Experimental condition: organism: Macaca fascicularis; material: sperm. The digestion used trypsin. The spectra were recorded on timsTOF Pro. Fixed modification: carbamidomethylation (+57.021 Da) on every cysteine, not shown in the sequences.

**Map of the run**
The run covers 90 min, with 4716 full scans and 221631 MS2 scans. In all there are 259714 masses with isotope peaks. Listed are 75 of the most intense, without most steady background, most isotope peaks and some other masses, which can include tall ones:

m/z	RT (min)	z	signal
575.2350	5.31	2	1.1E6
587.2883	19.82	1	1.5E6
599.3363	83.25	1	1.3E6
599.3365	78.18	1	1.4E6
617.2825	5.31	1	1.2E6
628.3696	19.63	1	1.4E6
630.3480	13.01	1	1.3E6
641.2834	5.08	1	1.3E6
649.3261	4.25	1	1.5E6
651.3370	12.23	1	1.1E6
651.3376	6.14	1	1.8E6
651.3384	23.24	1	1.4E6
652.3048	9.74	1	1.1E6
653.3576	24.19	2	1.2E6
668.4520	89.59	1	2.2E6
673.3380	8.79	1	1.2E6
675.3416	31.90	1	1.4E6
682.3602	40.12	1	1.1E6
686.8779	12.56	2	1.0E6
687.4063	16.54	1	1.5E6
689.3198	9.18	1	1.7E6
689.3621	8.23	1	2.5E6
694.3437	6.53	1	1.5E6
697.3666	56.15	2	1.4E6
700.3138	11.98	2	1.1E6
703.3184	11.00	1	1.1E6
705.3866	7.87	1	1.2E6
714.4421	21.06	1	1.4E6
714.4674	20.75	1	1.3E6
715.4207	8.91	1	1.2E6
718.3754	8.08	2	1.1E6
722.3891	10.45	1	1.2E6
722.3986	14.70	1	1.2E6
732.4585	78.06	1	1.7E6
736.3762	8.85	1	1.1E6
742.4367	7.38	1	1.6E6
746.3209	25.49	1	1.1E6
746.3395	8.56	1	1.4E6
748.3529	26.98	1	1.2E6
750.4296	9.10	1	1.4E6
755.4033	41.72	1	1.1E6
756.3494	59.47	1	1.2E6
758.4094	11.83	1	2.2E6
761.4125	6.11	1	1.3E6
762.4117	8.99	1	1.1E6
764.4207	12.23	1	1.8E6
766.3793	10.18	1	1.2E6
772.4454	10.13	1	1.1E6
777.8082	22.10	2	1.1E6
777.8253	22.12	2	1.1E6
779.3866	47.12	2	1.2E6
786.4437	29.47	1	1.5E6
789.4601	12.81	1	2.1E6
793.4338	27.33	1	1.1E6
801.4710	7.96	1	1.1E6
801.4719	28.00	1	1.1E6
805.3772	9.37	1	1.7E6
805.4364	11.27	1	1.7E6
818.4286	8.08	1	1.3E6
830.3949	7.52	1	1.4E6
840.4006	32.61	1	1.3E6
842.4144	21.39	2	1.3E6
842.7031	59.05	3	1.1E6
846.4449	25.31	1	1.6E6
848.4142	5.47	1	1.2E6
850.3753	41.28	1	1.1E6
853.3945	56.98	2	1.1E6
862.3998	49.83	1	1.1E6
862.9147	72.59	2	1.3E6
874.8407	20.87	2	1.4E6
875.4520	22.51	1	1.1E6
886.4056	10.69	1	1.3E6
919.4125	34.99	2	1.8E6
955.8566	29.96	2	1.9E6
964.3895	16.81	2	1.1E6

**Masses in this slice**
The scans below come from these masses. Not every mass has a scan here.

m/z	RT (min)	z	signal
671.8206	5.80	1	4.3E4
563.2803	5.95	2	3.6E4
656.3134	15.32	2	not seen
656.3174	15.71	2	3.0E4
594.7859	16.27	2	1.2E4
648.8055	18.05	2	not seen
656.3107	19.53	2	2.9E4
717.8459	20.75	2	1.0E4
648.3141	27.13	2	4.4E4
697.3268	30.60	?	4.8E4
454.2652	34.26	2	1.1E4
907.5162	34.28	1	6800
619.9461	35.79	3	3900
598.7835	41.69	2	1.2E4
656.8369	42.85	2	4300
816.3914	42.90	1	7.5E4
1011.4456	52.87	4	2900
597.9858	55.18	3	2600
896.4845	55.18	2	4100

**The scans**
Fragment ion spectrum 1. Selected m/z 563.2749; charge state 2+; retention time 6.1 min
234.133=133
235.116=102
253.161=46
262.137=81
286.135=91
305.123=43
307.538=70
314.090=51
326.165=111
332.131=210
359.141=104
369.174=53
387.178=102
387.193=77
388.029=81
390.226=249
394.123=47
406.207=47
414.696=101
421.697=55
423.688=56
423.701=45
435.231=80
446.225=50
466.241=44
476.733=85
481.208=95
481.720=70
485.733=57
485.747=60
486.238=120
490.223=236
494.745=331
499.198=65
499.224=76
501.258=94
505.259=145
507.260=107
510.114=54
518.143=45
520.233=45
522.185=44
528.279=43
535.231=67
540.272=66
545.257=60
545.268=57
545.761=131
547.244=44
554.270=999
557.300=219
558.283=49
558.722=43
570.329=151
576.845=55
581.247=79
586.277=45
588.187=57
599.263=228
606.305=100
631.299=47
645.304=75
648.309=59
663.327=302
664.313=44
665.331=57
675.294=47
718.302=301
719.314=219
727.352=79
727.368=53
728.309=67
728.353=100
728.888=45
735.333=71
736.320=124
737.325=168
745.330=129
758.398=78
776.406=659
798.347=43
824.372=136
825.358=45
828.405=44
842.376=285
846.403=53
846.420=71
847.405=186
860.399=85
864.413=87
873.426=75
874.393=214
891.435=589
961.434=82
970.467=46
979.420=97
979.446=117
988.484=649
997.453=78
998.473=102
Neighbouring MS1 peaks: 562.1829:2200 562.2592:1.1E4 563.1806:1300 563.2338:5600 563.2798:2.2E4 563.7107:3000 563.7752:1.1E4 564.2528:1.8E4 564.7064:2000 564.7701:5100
Labelled peaks: 262.137 -> y2+ +DK, 390.226 -> y3+ +K, 505.259 -> y4+ +D, 606.305 -> y5+ +T, 663.327 -> y6+ +G, 776.406 -> y7+ +L, 891.435 -> y8+ +D, 446.225 -> y8++, 988.484 -> y9+ +P, 494.745 -> y9++, 235.116 -> b2+ +HP, 736.320 -> b7+, 864.413 -> b8+ +K, 979.446 -> b9+ +D, 490.223 -> b9++, 758.398 -> y7-H2O+, 873.426 -> y8-H2O+, 970.467 -> y9-H2O+, 485.747 -> y9-H2O++, 486.238 -> y9-NH3++, 332.131 -> b3-H2O+, 718.302 -> b7-H2O+, 846.403 -> b8-H2O+, 423.701 -> b8-H2O++, 961.434 -> b9-H2O+, 554.270 -> prec-H2O++, 286.135 -> int(DLG), 326.165 -> int(PDL), 599.263 -> int(PDLGTD)
Peptide matches:
1. HPDLGTDKDK | 99%

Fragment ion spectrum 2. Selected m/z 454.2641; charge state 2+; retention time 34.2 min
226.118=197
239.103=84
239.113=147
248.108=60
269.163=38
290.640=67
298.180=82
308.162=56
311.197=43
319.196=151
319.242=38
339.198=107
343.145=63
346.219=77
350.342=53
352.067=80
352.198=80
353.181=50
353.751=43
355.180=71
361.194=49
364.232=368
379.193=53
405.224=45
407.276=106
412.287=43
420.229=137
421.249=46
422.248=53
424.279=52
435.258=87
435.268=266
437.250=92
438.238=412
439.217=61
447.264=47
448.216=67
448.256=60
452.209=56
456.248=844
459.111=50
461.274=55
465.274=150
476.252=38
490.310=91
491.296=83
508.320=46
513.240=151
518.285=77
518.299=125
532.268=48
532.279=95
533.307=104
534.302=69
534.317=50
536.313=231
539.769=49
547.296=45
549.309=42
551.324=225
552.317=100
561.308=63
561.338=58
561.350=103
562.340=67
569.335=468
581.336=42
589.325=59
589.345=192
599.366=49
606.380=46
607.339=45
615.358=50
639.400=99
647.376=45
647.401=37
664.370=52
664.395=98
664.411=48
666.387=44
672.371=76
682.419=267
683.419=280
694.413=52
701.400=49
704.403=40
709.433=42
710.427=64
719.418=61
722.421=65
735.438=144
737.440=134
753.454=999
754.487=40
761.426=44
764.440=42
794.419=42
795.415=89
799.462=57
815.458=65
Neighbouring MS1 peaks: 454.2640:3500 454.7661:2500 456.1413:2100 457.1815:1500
Labelled peaks: 319.196 -> y3+ +TAK, 456.248 -> y4+ +H, 569.335 -> y5+ +I, 682.419 -> y6+ +L, 753.454 -> y7+ +A, 226.118 -> b3+ +GPA, 339.198 -> b4+ +L, 589.345 -> b6+ +IH, 761.426 -> b8+ +TA, 438.238 -> y4-H2O+, 551.324 -> y5-H2O+, 552.317 -> y5-NH3+, 664.411 -> y6-H2O+, 735.438 -> y7-H2O+, 672.371 -> b7-H2O+, 364.232 -> int(LIH), 435.268 -> int(ALIH), 465.274 -> int(LIHT)
Peptide matches:
1. GPALIHTAK | 99%

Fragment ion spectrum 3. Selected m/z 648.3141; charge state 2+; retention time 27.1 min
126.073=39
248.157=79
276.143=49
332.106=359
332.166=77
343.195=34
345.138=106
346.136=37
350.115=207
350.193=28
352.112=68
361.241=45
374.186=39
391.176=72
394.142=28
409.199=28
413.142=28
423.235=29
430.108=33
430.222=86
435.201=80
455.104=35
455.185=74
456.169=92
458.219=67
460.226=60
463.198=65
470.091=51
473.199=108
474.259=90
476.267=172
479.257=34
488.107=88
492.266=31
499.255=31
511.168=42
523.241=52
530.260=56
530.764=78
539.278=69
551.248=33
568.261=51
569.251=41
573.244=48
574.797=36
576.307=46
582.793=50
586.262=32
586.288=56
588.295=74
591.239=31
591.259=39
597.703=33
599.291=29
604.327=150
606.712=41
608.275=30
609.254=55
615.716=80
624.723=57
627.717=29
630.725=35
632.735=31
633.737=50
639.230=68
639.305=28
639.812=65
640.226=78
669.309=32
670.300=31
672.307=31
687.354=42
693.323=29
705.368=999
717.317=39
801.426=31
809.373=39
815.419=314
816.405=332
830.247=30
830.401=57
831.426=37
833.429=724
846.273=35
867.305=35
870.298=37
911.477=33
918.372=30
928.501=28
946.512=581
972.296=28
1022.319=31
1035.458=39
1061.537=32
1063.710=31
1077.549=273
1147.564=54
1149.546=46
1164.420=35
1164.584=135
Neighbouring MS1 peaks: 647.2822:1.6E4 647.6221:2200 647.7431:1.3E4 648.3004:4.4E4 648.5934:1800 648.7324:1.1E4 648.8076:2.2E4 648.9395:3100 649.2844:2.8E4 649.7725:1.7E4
Labelled peaks: 248.157 -> y2+ +TK, 361.241 -> y3+ +I, 476.267 -> y4+ +D, 604.327 -> y5+ +Q, 705.368 -> y6+ +T, 833.429 -> y7+ +Q, 946.512 -> y8+ +L, 1077.549 -> y9+ +M, 539.278 -> y9++, 1164.584 -> y10+ +S, 582.793 -> y10++, 350.115 -> b3+ +MSM, 463.198 -> b4+ +L, 591.259 -> b5+ +Q, 687.354 -> y6-H2O+, 815.419 -> y7-H2O+, 816.405 -> y7-NH3+, 928.501 -> y8-H2O+, 530.764 -> y9-NH3++, 1147.564 -> y10-NH3+, 332.106 -> b3-H2O+, 573.244 -> b5-H2O+, 918.372 -> b8-NH3+, 639.305 -> prec-H2O++, 343.195 -> int(LQT), 345.138 -> int(TQD), 458.219 -> int(TQDI)
Peptide matches:
1. MSMLQTQDITK | 99%

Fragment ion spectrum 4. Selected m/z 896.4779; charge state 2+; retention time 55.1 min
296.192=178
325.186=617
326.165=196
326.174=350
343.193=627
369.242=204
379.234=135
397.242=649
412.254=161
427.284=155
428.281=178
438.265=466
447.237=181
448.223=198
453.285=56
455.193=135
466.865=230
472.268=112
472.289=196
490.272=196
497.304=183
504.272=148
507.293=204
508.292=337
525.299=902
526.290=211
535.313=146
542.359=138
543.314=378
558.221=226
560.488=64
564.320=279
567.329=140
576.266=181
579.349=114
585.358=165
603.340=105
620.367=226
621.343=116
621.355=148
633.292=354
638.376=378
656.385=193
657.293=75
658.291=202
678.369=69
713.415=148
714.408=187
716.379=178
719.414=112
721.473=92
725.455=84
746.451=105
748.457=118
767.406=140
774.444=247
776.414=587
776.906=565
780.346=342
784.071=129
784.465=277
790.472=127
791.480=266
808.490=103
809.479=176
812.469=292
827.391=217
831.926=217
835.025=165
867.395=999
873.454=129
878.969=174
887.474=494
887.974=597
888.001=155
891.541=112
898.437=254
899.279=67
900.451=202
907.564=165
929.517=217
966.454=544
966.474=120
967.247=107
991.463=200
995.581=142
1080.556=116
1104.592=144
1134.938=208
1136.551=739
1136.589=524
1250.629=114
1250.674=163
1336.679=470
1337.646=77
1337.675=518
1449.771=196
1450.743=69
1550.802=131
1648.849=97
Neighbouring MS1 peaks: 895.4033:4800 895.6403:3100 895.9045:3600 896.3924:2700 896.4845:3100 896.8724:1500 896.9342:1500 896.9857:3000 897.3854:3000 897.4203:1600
Labelled peaks: 447.237 -> y3+ +HYK, 576.266 -> y4+ +E, 633.292 -> y5+ +G, 867.395 -> y7+ +SF, 966.474 -> y8+ +V, 1136.589 -> y10+ +GL, 1336.679 -> y12+ +SI, 1449.771 -> y13+ +I, 1550.802 -> y14+ +T, 343.193 -> b3+ +LQT, 543.314 -> b5+ +IS, 656.385 -> b6+ +I, 713.415 -> b7+ +G, 716.379 -> y13-H2O++, 767.406 -> y14-NH3++, 325.186 -> b3-H2O+, 326.174 -> b3-NH3+, 438.265 -> b4-H2O+, 525.299 -> b5-H2O+, 526.290 -> b5-NH3+, 638.376 -> b6-H2O+, 808.490 -> b8-H2O+, 809.479 -> b8-NH3+, 907.564 -> b9-H2O+, 995.581 -> b10-NH3+, 887.474 -> prec-H2O++, 887.974 -> prec-NH3++, 1337.675 -> y12+ iso1
Peptide matches:
1. LQTISIGLVSFGEHYK | 50%
2. LQTLSIGLVSFGEHYK | 50%
Leucine and isoleucine cannot be told apart here.

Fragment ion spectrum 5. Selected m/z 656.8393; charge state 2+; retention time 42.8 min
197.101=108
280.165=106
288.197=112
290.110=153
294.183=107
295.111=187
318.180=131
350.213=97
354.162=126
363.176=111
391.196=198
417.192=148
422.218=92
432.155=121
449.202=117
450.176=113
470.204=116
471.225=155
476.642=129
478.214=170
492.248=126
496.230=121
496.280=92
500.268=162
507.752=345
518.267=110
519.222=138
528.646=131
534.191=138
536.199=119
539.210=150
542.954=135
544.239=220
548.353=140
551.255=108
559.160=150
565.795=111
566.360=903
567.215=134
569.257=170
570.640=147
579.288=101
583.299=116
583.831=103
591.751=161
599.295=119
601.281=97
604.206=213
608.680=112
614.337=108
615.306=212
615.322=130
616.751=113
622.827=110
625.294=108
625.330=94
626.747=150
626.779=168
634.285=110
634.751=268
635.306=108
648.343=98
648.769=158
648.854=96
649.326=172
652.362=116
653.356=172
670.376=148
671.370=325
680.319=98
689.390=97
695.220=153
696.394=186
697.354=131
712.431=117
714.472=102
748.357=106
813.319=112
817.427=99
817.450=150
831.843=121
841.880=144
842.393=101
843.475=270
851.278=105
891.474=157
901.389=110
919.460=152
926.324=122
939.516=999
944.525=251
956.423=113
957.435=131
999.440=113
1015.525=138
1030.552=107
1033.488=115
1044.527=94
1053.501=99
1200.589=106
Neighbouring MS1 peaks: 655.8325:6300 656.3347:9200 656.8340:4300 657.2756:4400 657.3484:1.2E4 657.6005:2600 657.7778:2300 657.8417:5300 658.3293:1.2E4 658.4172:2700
Labelled peaks: 670.376 -> y6+, 817.450 -> y7+ +F, 1015.525 -> y9+ +DT(-h2o), 496.230 -> b5+, 956.423 -> b9+, 1053.501 -> b10+ +P, 652.362 -> y6-H2O+, 653.356 -> y6-NH3+, 280.165 -> b3-H2O+, 625.294 -> b6-H2O+, 957.435 -> b9+ iso1
Peptide matches:
1. SPIDT(-h2o)FPTDPIK | 20%
2. SPID(-h2o)TFPTDPIK | 15%
3. S(-h2o)PIDTFPTDPIK | 5%
Localization is not certain.

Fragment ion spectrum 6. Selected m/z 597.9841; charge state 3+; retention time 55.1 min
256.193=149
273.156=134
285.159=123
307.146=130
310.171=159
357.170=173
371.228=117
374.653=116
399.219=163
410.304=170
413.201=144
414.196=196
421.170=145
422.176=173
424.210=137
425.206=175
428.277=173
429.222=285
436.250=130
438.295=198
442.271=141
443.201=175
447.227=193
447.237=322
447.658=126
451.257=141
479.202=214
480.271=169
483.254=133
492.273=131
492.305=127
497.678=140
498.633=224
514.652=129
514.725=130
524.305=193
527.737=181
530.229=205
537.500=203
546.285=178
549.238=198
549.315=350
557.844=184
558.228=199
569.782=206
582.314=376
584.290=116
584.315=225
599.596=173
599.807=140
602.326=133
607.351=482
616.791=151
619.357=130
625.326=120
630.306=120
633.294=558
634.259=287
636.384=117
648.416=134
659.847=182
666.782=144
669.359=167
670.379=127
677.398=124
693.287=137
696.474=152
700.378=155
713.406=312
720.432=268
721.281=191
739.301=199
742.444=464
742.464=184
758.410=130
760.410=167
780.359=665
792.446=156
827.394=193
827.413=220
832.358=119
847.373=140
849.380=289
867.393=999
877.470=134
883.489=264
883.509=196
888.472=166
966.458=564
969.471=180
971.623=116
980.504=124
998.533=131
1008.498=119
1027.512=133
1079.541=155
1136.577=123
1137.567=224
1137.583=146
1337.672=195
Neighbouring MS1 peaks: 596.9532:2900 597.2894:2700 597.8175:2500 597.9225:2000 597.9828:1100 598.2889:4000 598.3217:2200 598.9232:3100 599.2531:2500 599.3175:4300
Labelled peaks: 310.171 -> y2+ +YK, 447.237 -> y3+ +H, 633.294 -> y5+ +GE, 780.359 -> y6+ +F, 867.393 -> y7+ +S, 966.458 -> y8+ +V, 1079.541 -> y9+ +L, 1136.577 -> y10+ +G, 625.326 -> y11++ +I, 713.406 -> b7+, 429.222 -> y3-H2O+, 849.380 -> y7-H2O+, 659.847 -> y12-H2O++, 371.228 -> int(ISIG), 421.170 -> int(SFGE), 1137.583 -> y10+ iso1
Peptide matches:
1. LQTISIGLVSFGEHYK | 50%
2. LQTLSIGLVSFGEHYK | 50%
Leucine and isoleucine cannot be told apart here.

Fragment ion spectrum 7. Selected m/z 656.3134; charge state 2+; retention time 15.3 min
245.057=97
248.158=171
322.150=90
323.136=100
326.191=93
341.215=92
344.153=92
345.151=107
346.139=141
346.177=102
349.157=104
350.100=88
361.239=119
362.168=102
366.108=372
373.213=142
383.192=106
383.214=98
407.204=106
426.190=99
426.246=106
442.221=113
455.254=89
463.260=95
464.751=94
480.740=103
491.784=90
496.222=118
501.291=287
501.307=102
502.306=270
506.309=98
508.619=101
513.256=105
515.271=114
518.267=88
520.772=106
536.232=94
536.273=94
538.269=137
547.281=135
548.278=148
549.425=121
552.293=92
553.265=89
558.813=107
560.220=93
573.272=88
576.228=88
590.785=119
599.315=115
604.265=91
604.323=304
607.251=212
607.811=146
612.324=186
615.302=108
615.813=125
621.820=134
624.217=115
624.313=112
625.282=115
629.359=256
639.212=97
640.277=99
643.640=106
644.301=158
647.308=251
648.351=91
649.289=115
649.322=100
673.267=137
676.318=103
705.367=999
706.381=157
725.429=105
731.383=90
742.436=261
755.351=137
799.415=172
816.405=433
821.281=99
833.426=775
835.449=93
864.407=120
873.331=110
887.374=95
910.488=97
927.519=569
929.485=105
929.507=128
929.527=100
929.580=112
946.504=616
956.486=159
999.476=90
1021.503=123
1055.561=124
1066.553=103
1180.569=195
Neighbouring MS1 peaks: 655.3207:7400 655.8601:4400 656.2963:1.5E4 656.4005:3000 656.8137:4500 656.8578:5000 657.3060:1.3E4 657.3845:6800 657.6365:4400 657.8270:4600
Compared with scan 3, this peptide measures about 16.00 Da heavier. Shared peaks include that scan's y2+, y3+, y5+, y6+, y7+ and y8+. Moved by the same mass, divided by the ion's charge: scan 3's b3+ to 366.108, b5+ to 607.251, y9++ to 547.281, y10+ to 1180.569, y10++ to 590.785.
Labelled peaks: 248.158 -> y2+ +TK, 361.239 -> y3+ +I, 604.323 -> y5+ +QD, 705.367 -> y6+ +T, 833.426 -> y7+ +Q, 946.504 -> y8+ +L, 547.281 -> y9++ +M(ox), 1180.569 -> y10+ +S, 590.785 -> y10++, 366.108 -> b3+ +MSM(ox), 607.251 -> b5+ +LQ, 816.405 -> y7-NH3+, 929.485 -> y8-NH3+, 464.751 -> y8-H2O++, 515.271 -> y9-CH4SO++, 538.269 -> y9-H2O++, 644.301 -> b6-CH4SO+, 624.313 -> prec-CH4SO++, 647.308 -> prec-H2O++
Peptide matches:
1. MSM(ox)LQTQDITK | 98%

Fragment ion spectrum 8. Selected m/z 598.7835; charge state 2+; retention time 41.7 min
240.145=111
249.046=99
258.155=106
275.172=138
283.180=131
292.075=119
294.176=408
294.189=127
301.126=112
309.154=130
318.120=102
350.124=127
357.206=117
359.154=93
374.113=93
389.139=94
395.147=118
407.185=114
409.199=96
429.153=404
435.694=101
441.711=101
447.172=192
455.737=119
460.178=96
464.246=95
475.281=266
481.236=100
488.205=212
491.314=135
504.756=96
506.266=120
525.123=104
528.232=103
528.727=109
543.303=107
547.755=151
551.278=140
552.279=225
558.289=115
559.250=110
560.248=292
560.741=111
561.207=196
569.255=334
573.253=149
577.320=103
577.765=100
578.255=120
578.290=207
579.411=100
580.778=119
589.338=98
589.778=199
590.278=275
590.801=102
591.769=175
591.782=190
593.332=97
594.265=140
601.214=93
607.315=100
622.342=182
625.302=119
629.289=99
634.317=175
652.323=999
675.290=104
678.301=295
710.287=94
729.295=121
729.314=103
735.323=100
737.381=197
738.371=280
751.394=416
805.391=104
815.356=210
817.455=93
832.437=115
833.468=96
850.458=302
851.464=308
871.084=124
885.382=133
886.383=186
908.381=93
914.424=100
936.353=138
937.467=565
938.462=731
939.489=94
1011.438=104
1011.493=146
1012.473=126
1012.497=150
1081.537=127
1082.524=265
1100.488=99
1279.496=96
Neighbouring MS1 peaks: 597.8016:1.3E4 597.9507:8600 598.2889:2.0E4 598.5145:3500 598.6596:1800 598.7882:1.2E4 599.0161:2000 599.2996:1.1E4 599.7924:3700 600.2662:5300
Labelled peaks: 294.176 -> y2+ +FK, 409.199 -> y3+ +D, 551.278 -> y5+ +AA, 652.323 -> y6+ +T, 751.394 -> y7+ +V, 937.467 -> y8+ +W, 634.317 -> y6-H2O+, 429.153 -> b3-NH3+, 885.382 -> b8-H2O+, 589.778 -> prec-H2O++, 590.278 -> prec-NH3++, 359.154 -> int(TAAD)
Peptide matches:
1. QMWVTAADFK | 99%

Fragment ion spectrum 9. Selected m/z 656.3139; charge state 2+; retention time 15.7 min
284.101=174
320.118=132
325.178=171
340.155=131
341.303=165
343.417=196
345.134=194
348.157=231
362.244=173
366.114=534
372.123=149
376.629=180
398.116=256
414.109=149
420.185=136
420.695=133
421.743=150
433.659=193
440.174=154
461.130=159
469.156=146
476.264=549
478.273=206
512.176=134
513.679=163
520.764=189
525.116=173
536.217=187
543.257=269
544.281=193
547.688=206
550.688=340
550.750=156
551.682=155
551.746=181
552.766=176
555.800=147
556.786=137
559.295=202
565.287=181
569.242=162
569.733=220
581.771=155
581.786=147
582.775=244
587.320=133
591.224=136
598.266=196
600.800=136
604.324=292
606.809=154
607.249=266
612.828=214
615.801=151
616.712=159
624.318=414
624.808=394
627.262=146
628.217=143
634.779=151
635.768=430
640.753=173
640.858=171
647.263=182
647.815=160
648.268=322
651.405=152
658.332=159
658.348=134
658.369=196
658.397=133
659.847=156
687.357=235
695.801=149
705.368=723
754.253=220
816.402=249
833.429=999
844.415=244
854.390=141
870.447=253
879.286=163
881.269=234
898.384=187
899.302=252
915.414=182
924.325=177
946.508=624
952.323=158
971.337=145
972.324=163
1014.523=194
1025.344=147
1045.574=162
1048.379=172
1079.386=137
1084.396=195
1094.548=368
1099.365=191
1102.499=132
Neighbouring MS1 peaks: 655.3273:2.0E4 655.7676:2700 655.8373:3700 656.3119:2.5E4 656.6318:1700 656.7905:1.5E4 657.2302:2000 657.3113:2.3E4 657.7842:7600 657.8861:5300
Same precursor as scan 7 and at about the same time. Recurring here: scan 7's b3+, b5+, y5+, y6+, y7+ and y8+.
Labelled peaks: 476.264 -> y4+, 604.324 -> y5+ +Q, 705.368 -> y6+ +T, 833.429 -> y7+ +Q, 946.508 -> y8+ +L, 366.114 -> b3+ +MSM(ox), 607.249 -> b5+ +LQ, 687.357 -> y6-H2O+, 816.402 -> y7-NH3+, 581.786 -> y10-H2O++, 543.257 -> b5-CH4SO+, 345.134 -> int(TQD), 348.157 -> int(SM(ox)L)
Peptide matches:
1. MSM(ox)LQTQDITK | 55%
2. M(ox)SMLQTQDITK | 40%
Localization is not certain.

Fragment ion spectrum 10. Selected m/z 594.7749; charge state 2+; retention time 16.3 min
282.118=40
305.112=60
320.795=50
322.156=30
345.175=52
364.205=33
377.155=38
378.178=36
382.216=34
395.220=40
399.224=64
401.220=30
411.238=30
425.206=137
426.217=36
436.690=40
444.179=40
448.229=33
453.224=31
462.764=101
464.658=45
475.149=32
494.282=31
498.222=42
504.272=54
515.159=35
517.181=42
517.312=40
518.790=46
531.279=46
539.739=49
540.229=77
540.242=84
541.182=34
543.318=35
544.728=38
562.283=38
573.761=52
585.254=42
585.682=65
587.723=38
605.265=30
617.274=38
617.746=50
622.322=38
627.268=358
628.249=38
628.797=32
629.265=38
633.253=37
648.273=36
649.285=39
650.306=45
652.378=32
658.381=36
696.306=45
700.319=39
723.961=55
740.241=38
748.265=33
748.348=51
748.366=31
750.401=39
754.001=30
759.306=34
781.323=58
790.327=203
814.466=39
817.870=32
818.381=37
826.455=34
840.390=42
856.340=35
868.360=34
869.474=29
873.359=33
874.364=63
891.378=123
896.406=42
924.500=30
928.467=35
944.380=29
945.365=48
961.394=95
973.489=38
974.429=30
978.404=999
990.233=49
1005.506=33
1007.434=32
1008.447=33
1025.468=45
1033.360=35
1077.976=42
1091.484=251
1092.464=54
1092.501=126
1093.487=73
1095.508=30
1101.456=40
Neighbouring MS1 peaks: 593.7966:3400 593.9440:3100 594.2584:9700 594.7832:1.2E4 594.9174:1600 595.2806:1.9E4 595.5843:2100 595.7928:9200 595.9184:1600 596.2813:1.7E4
Labelled peaks: 425.206 -> y3+ +SYR, 540.242 -> y4+ +D, 627.268 -> y5+ +S, 790.327 -> y6+ +Y, 891.378 -> y7+ +T, 978.404 -> y8+ +S, 1091.484 -> y9+ +I, 399.224 -> b4+, 562.283 -> b5+ +Y, 873.359 -> y7-H2O+, 874.364 -> y7-NH3+, 961.394 -> y8-NH3+
Peptide matches:
1. PISTYSDSYR | 99%

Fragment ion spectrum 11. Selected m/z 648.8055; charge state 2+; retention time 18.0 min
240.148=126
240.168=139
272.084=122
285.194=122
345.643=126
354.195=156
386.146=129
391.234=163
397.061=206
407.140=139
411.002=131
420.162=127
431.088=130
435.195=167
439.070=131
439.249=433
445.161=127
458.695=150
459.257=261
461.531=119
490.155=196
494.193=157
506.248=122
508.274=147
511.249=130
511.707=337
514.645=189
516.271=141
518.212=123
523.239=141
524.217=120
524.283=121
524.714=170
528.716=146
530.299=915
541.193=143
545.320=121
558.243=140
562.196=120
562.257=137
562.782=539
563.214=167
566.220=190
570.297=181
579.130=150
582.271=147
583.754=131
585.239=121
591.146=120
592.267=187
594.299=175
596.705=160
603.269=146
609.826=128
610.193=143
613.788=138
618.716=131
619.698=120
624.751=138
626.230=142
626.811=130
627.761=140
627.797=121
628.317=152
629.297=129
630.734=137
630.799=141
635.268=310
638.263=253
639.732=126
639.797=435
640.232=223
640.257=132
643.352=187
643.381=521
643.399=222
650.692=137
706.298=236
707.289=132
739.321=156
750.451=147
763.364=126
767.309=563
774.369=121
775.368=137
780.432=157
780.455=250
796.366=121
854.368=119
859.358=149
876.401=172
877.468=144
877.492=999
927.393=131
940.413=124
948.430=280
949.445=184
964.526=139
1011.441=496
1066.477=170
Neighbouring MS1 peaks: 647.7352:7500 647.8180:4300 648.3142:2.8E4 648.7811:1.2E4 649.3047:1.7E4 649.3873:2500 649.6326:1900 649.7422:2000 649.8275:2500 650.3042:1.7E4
Labelled peaks: 459.257 -> y4+, 530.299 -> y5+ +A, 643.381 -> y6+ +I, 780.455 -> y7+ +H, 877.492 -> y8+ +P, 439.249 -> y8++, 964.526 -> y9+ +S, 562.782 -> y10++ +C, 767.309 -> b7+, 639.797 -> prec-H2O++
Peptide matches:
1. GDCSPHIANIGR | 99%

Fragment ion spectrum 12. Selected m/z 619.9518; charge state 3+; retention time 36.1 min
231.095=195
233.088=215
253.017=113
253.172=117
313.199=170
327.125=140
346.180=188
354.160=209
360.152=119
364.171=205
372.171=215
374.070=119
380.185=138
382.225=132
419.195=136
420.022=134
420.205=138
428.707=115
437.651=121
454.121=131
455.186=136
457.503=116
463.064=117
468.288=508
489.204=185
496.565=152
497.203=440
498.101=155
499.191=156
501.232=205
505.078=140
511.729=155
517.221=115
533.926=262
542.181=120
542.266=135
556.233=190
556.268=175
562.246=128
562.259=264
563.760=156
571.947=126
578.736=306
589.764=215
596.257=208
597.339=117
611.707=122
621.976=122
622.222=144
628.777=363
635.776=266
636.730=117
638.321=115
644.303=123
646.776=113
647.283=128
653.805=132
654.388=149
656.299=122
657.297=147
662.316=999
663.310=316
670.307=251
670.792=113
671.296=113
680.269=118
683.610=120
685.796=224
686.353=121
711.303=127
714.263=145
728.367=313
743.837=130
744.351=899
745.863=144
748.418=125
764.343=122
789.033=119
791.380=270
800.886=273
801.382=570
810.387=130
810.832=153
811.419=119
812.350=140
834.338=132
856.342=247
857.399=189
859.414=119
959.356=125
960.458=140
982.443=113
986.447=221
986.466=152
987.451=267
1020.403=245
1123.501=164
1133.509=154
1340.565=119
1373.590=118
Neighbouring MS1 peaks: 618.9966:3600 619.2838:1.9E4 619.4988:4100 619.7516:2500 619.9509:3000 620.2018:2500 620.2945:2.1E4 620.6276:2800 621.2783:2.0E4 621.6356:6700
Labelled peaks: 468.288 -> y4+, 597.339 -> y5+ +E, 728.367 -> y6+ +M, 857.399 -> y7+ +E, 986.466 -> y8+ +E, 1123.501 -> y9+ +H, 562.259 -> y9++, 662.316 -> y11++ +SL, 743.837 -> y12++ +Y, 533.926 -> y13+++ +L, 372.171 -> b3+ +EEL, 501.232 -> b8++, 420.205 -> y7-H2O++, 653.805 -> y11-NH3++, 791.380 -> y13-H2O++, 354.160 -> b3-H2O+, 517.221 -> b4-H2O+, 231.095 -> a2+
Peptide matches:
1. EELYSLHEEMEHLAK | 99%

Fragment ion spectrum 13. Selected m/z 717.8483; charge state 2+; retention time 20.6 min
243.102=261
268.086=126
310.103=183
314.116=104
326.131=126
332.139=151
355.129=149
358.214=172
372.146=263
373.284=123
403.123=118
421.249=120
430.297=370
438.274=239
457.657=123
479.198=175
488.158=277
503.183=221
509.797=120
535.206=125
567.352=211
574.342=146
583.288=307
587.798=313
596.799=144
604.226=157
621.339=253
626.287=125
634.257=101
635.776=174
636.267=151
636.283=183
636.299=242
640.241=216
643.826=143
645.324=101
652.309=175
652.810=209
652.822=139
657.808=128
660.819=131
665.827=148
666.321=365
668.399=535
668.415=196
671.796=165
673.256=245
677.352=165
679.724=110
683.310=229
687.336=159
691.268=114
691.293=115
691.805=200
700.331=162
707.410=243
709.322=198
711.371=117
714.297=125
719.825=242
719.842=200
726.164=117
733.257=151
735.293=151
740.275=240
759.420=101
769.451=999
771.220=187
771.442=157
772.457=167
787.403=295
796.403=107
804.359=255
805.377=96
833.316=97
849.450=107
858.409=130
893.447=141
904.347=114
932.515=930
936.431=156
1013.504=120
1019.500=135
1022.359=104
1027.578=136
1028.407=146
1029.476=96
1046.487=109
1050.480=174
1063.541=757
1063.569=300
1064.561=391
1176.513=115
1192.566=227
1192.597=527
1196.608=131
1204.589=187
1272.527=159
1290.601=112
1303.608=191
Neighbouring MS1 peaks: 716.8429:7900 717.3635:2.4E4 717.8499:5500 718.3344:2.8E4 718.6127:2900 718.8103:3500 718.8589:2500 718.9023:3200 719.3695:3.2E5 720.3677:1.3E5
Labelled peaks: 373.284 -> y3+ +LIK, 430.297 -> y4+ +G, 567.352 -> y5+ +H, 668.415 -> y6+ +T, 769.451 -> y7+ +T, 932.515 -> y8+ +Y, 1063.569 -> y9+ +M, 1192.597 -> y10+ +E, 596.799 -> y10++, 660.819 -> y11++ +Q, 243.102 -> b2+ +NQ, 372.146 -> b3+ +E, 503.183 -> b4+ +M, 587.798 -> y10-H2O++, 1303.608 -> y11-NH3+, 652.309 -> y11-NH3++, 355.129 -> b3-NH3+, 636.283 -> b11-NH3++, 652.810 -> y11-NH3++ iso1
Peptide matches:
1. NQEMYTTHGLIK | 99%

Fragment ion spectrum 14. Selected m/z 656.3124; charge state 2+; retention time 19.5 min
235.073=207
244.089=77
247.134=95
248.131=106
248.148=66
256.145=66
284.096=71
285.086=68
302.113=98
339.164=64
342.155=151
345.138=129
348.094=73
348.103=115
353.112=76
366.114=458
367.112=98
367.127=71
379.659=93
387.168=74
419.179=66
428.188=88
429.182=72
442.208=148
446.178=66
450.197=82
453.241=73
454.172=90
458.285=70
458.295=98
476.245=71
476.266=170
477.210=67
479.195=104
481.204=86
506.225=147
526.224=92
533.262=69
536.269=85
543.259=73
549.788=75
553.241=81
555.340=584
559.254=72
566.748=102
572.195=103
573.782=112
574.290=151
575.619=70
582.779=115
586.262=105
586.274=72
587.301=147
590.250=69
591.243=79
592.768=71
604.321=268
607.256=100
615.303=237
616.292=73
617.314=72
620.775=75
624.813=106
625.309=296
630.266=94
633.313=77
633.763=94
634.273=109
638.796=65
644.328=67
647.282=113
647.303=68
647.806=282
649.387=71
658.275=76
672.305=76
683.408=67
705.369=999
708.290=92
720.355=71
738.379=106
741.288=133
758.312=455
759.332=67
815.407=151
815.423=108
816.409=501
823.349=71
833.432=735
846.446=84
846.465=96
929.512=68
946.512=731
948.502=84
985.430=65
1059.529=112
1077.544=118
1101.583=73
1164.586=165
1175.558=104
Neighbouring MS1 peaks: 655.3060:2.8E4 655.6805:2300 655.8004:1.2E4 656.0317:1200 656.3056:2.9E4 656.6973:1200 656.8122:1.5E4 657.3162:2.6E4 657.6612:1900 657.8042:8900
The same precursor as scan 7, but 4 min later. A modification may sit on another residue here, which would move the fragments between the two sites. Shared peaks include scan 7's b3+, b5+, y5+, y6+, y7+ and y8+.
Labelled peaks: 476.266 -> y4+, 604.321 -> y5+ +Q, 705.369 -> y6+ +T, 833.432 -> y7+ +Q, 946.512 -> y8+ +L, 1077.544 -> y9+ +M, 1164.586 -> y10+ +S, 235.073 -> b2+ +M(ox)S, 366.114 -> b3+ +M, 479.195 -> b4+ +L, 607.256 -> b5+ +Q, 708.290 -> b6+ +T, 587.301 -> y5-NH3+, 815.423 -> y7-H2O+, 816.409 -> y7-NH3+, 1059.529 -> y9-H2O+, 573.782 -> y10-H2O++, 574.290 -> y10-NH3++, 302.113 -> b3-CH4SO+, 348.103 -> b3-H2O+, 647.303 -> prec-H2O++, 647.806 -> prec-NH3++, 345.138 -> int(TQD)
Peptide matches:
1. M(ox)SMLQTQDITK | 99%

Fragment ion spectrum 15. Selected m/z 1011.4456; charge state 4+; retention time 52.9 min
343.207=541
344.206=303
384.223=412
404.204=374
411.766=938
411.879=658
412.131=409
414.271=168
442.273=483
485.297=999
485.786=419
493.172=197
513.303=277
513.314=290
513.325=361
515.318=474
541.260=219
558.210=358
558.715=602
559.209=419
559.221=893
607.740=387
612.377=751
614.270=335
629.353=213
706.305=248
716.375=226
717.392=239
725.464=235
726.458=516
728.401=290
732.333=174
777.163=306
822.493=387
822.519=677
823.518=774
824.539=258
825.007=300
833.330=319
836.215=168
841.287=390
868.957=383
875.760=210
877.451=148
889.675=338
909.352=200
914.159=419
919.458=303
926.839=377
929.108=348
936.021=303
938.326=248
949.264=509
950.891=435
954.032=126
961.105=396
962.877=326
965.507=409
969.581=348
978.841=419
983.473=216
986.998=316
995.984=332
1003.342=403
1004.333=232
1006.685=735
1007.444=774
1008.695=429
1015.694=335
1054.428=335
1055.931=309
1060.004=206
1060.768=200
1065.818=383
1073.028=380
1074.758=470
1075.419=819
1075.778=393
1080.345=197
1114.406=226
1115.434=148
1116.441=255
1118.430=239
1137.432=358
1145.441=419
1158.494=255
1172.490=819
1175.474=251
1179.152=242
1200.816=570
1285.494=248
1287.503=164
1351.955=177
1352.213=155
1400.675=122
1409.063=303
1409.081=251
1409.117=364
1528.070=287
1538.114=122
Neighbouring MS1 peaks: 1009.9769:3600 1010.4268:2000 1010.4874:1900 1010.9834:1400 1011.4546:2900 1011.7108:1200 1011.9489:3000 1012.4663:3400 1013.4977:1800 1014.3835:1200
Labelled peaks: 343.207 -> y3+ +PAR, 442.273 -> y4+ +V, 513.314 -> y5+ +A, 612.377 -> y6+ +V, 725.464 -> y7+ +L, 822.519 -> y8+ +P, 411.766 -> y8++, 969.581 -> y9+ +F, 485.297 -> y9++, 728.401 -> y14++, 877.451 -> y18++, 1003.342 -> b8+, 1116.441 -> b9+ +L, 558.715 -> b9++, 558.210 -> b14+++, 1145.441 -> b20++, 868.957 -> y18-NH3++, 493.172 -> b8-H2O++, 1285.494 -> b24-H2O++
Peptide matches:
1. HCHCSASYLPPDCSVQSDTSPGGSIDSGNFPLVAVPAR | 90%

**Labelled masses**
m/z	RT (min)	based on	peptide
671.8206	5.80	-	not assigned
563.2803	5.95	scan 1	HPDLGTDKDK
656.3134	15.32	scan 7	MSM(ox)LQTQDITK
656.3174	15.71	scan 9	MSM(ox)LQTQDITK (site uncertain)
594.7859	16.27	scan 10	PISTYSDSYR
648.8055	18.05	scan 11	GDCSPHIANIGR
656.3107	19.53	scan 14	M(ox)SMLQTQDITK
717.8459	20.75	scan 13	NQEMYTTHGLIK
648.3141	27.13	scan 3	MSMLQTQDITK
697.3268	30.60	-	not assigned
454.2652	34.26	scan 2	GPALIHTAK
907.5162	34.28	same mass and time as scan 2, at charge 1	GPALIHTAK
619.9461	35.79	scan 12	EELYSLHEEMEHLAK
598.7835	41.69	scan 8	QMWVTAADFK
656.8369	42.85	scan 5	SPIDT(-h2o)FPTDPIK (only a guess)
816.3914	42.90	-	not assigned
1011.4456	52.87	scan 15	HCHCSASYLPPDCSVQSDTSPGGSIDSGNFPLVAVPAR
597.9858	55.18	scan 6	LQTISIGLVSFGEHYK (I or L uncertain)
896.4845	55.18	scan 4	LQTISIGLVSFGEHYK (I or L uncertain)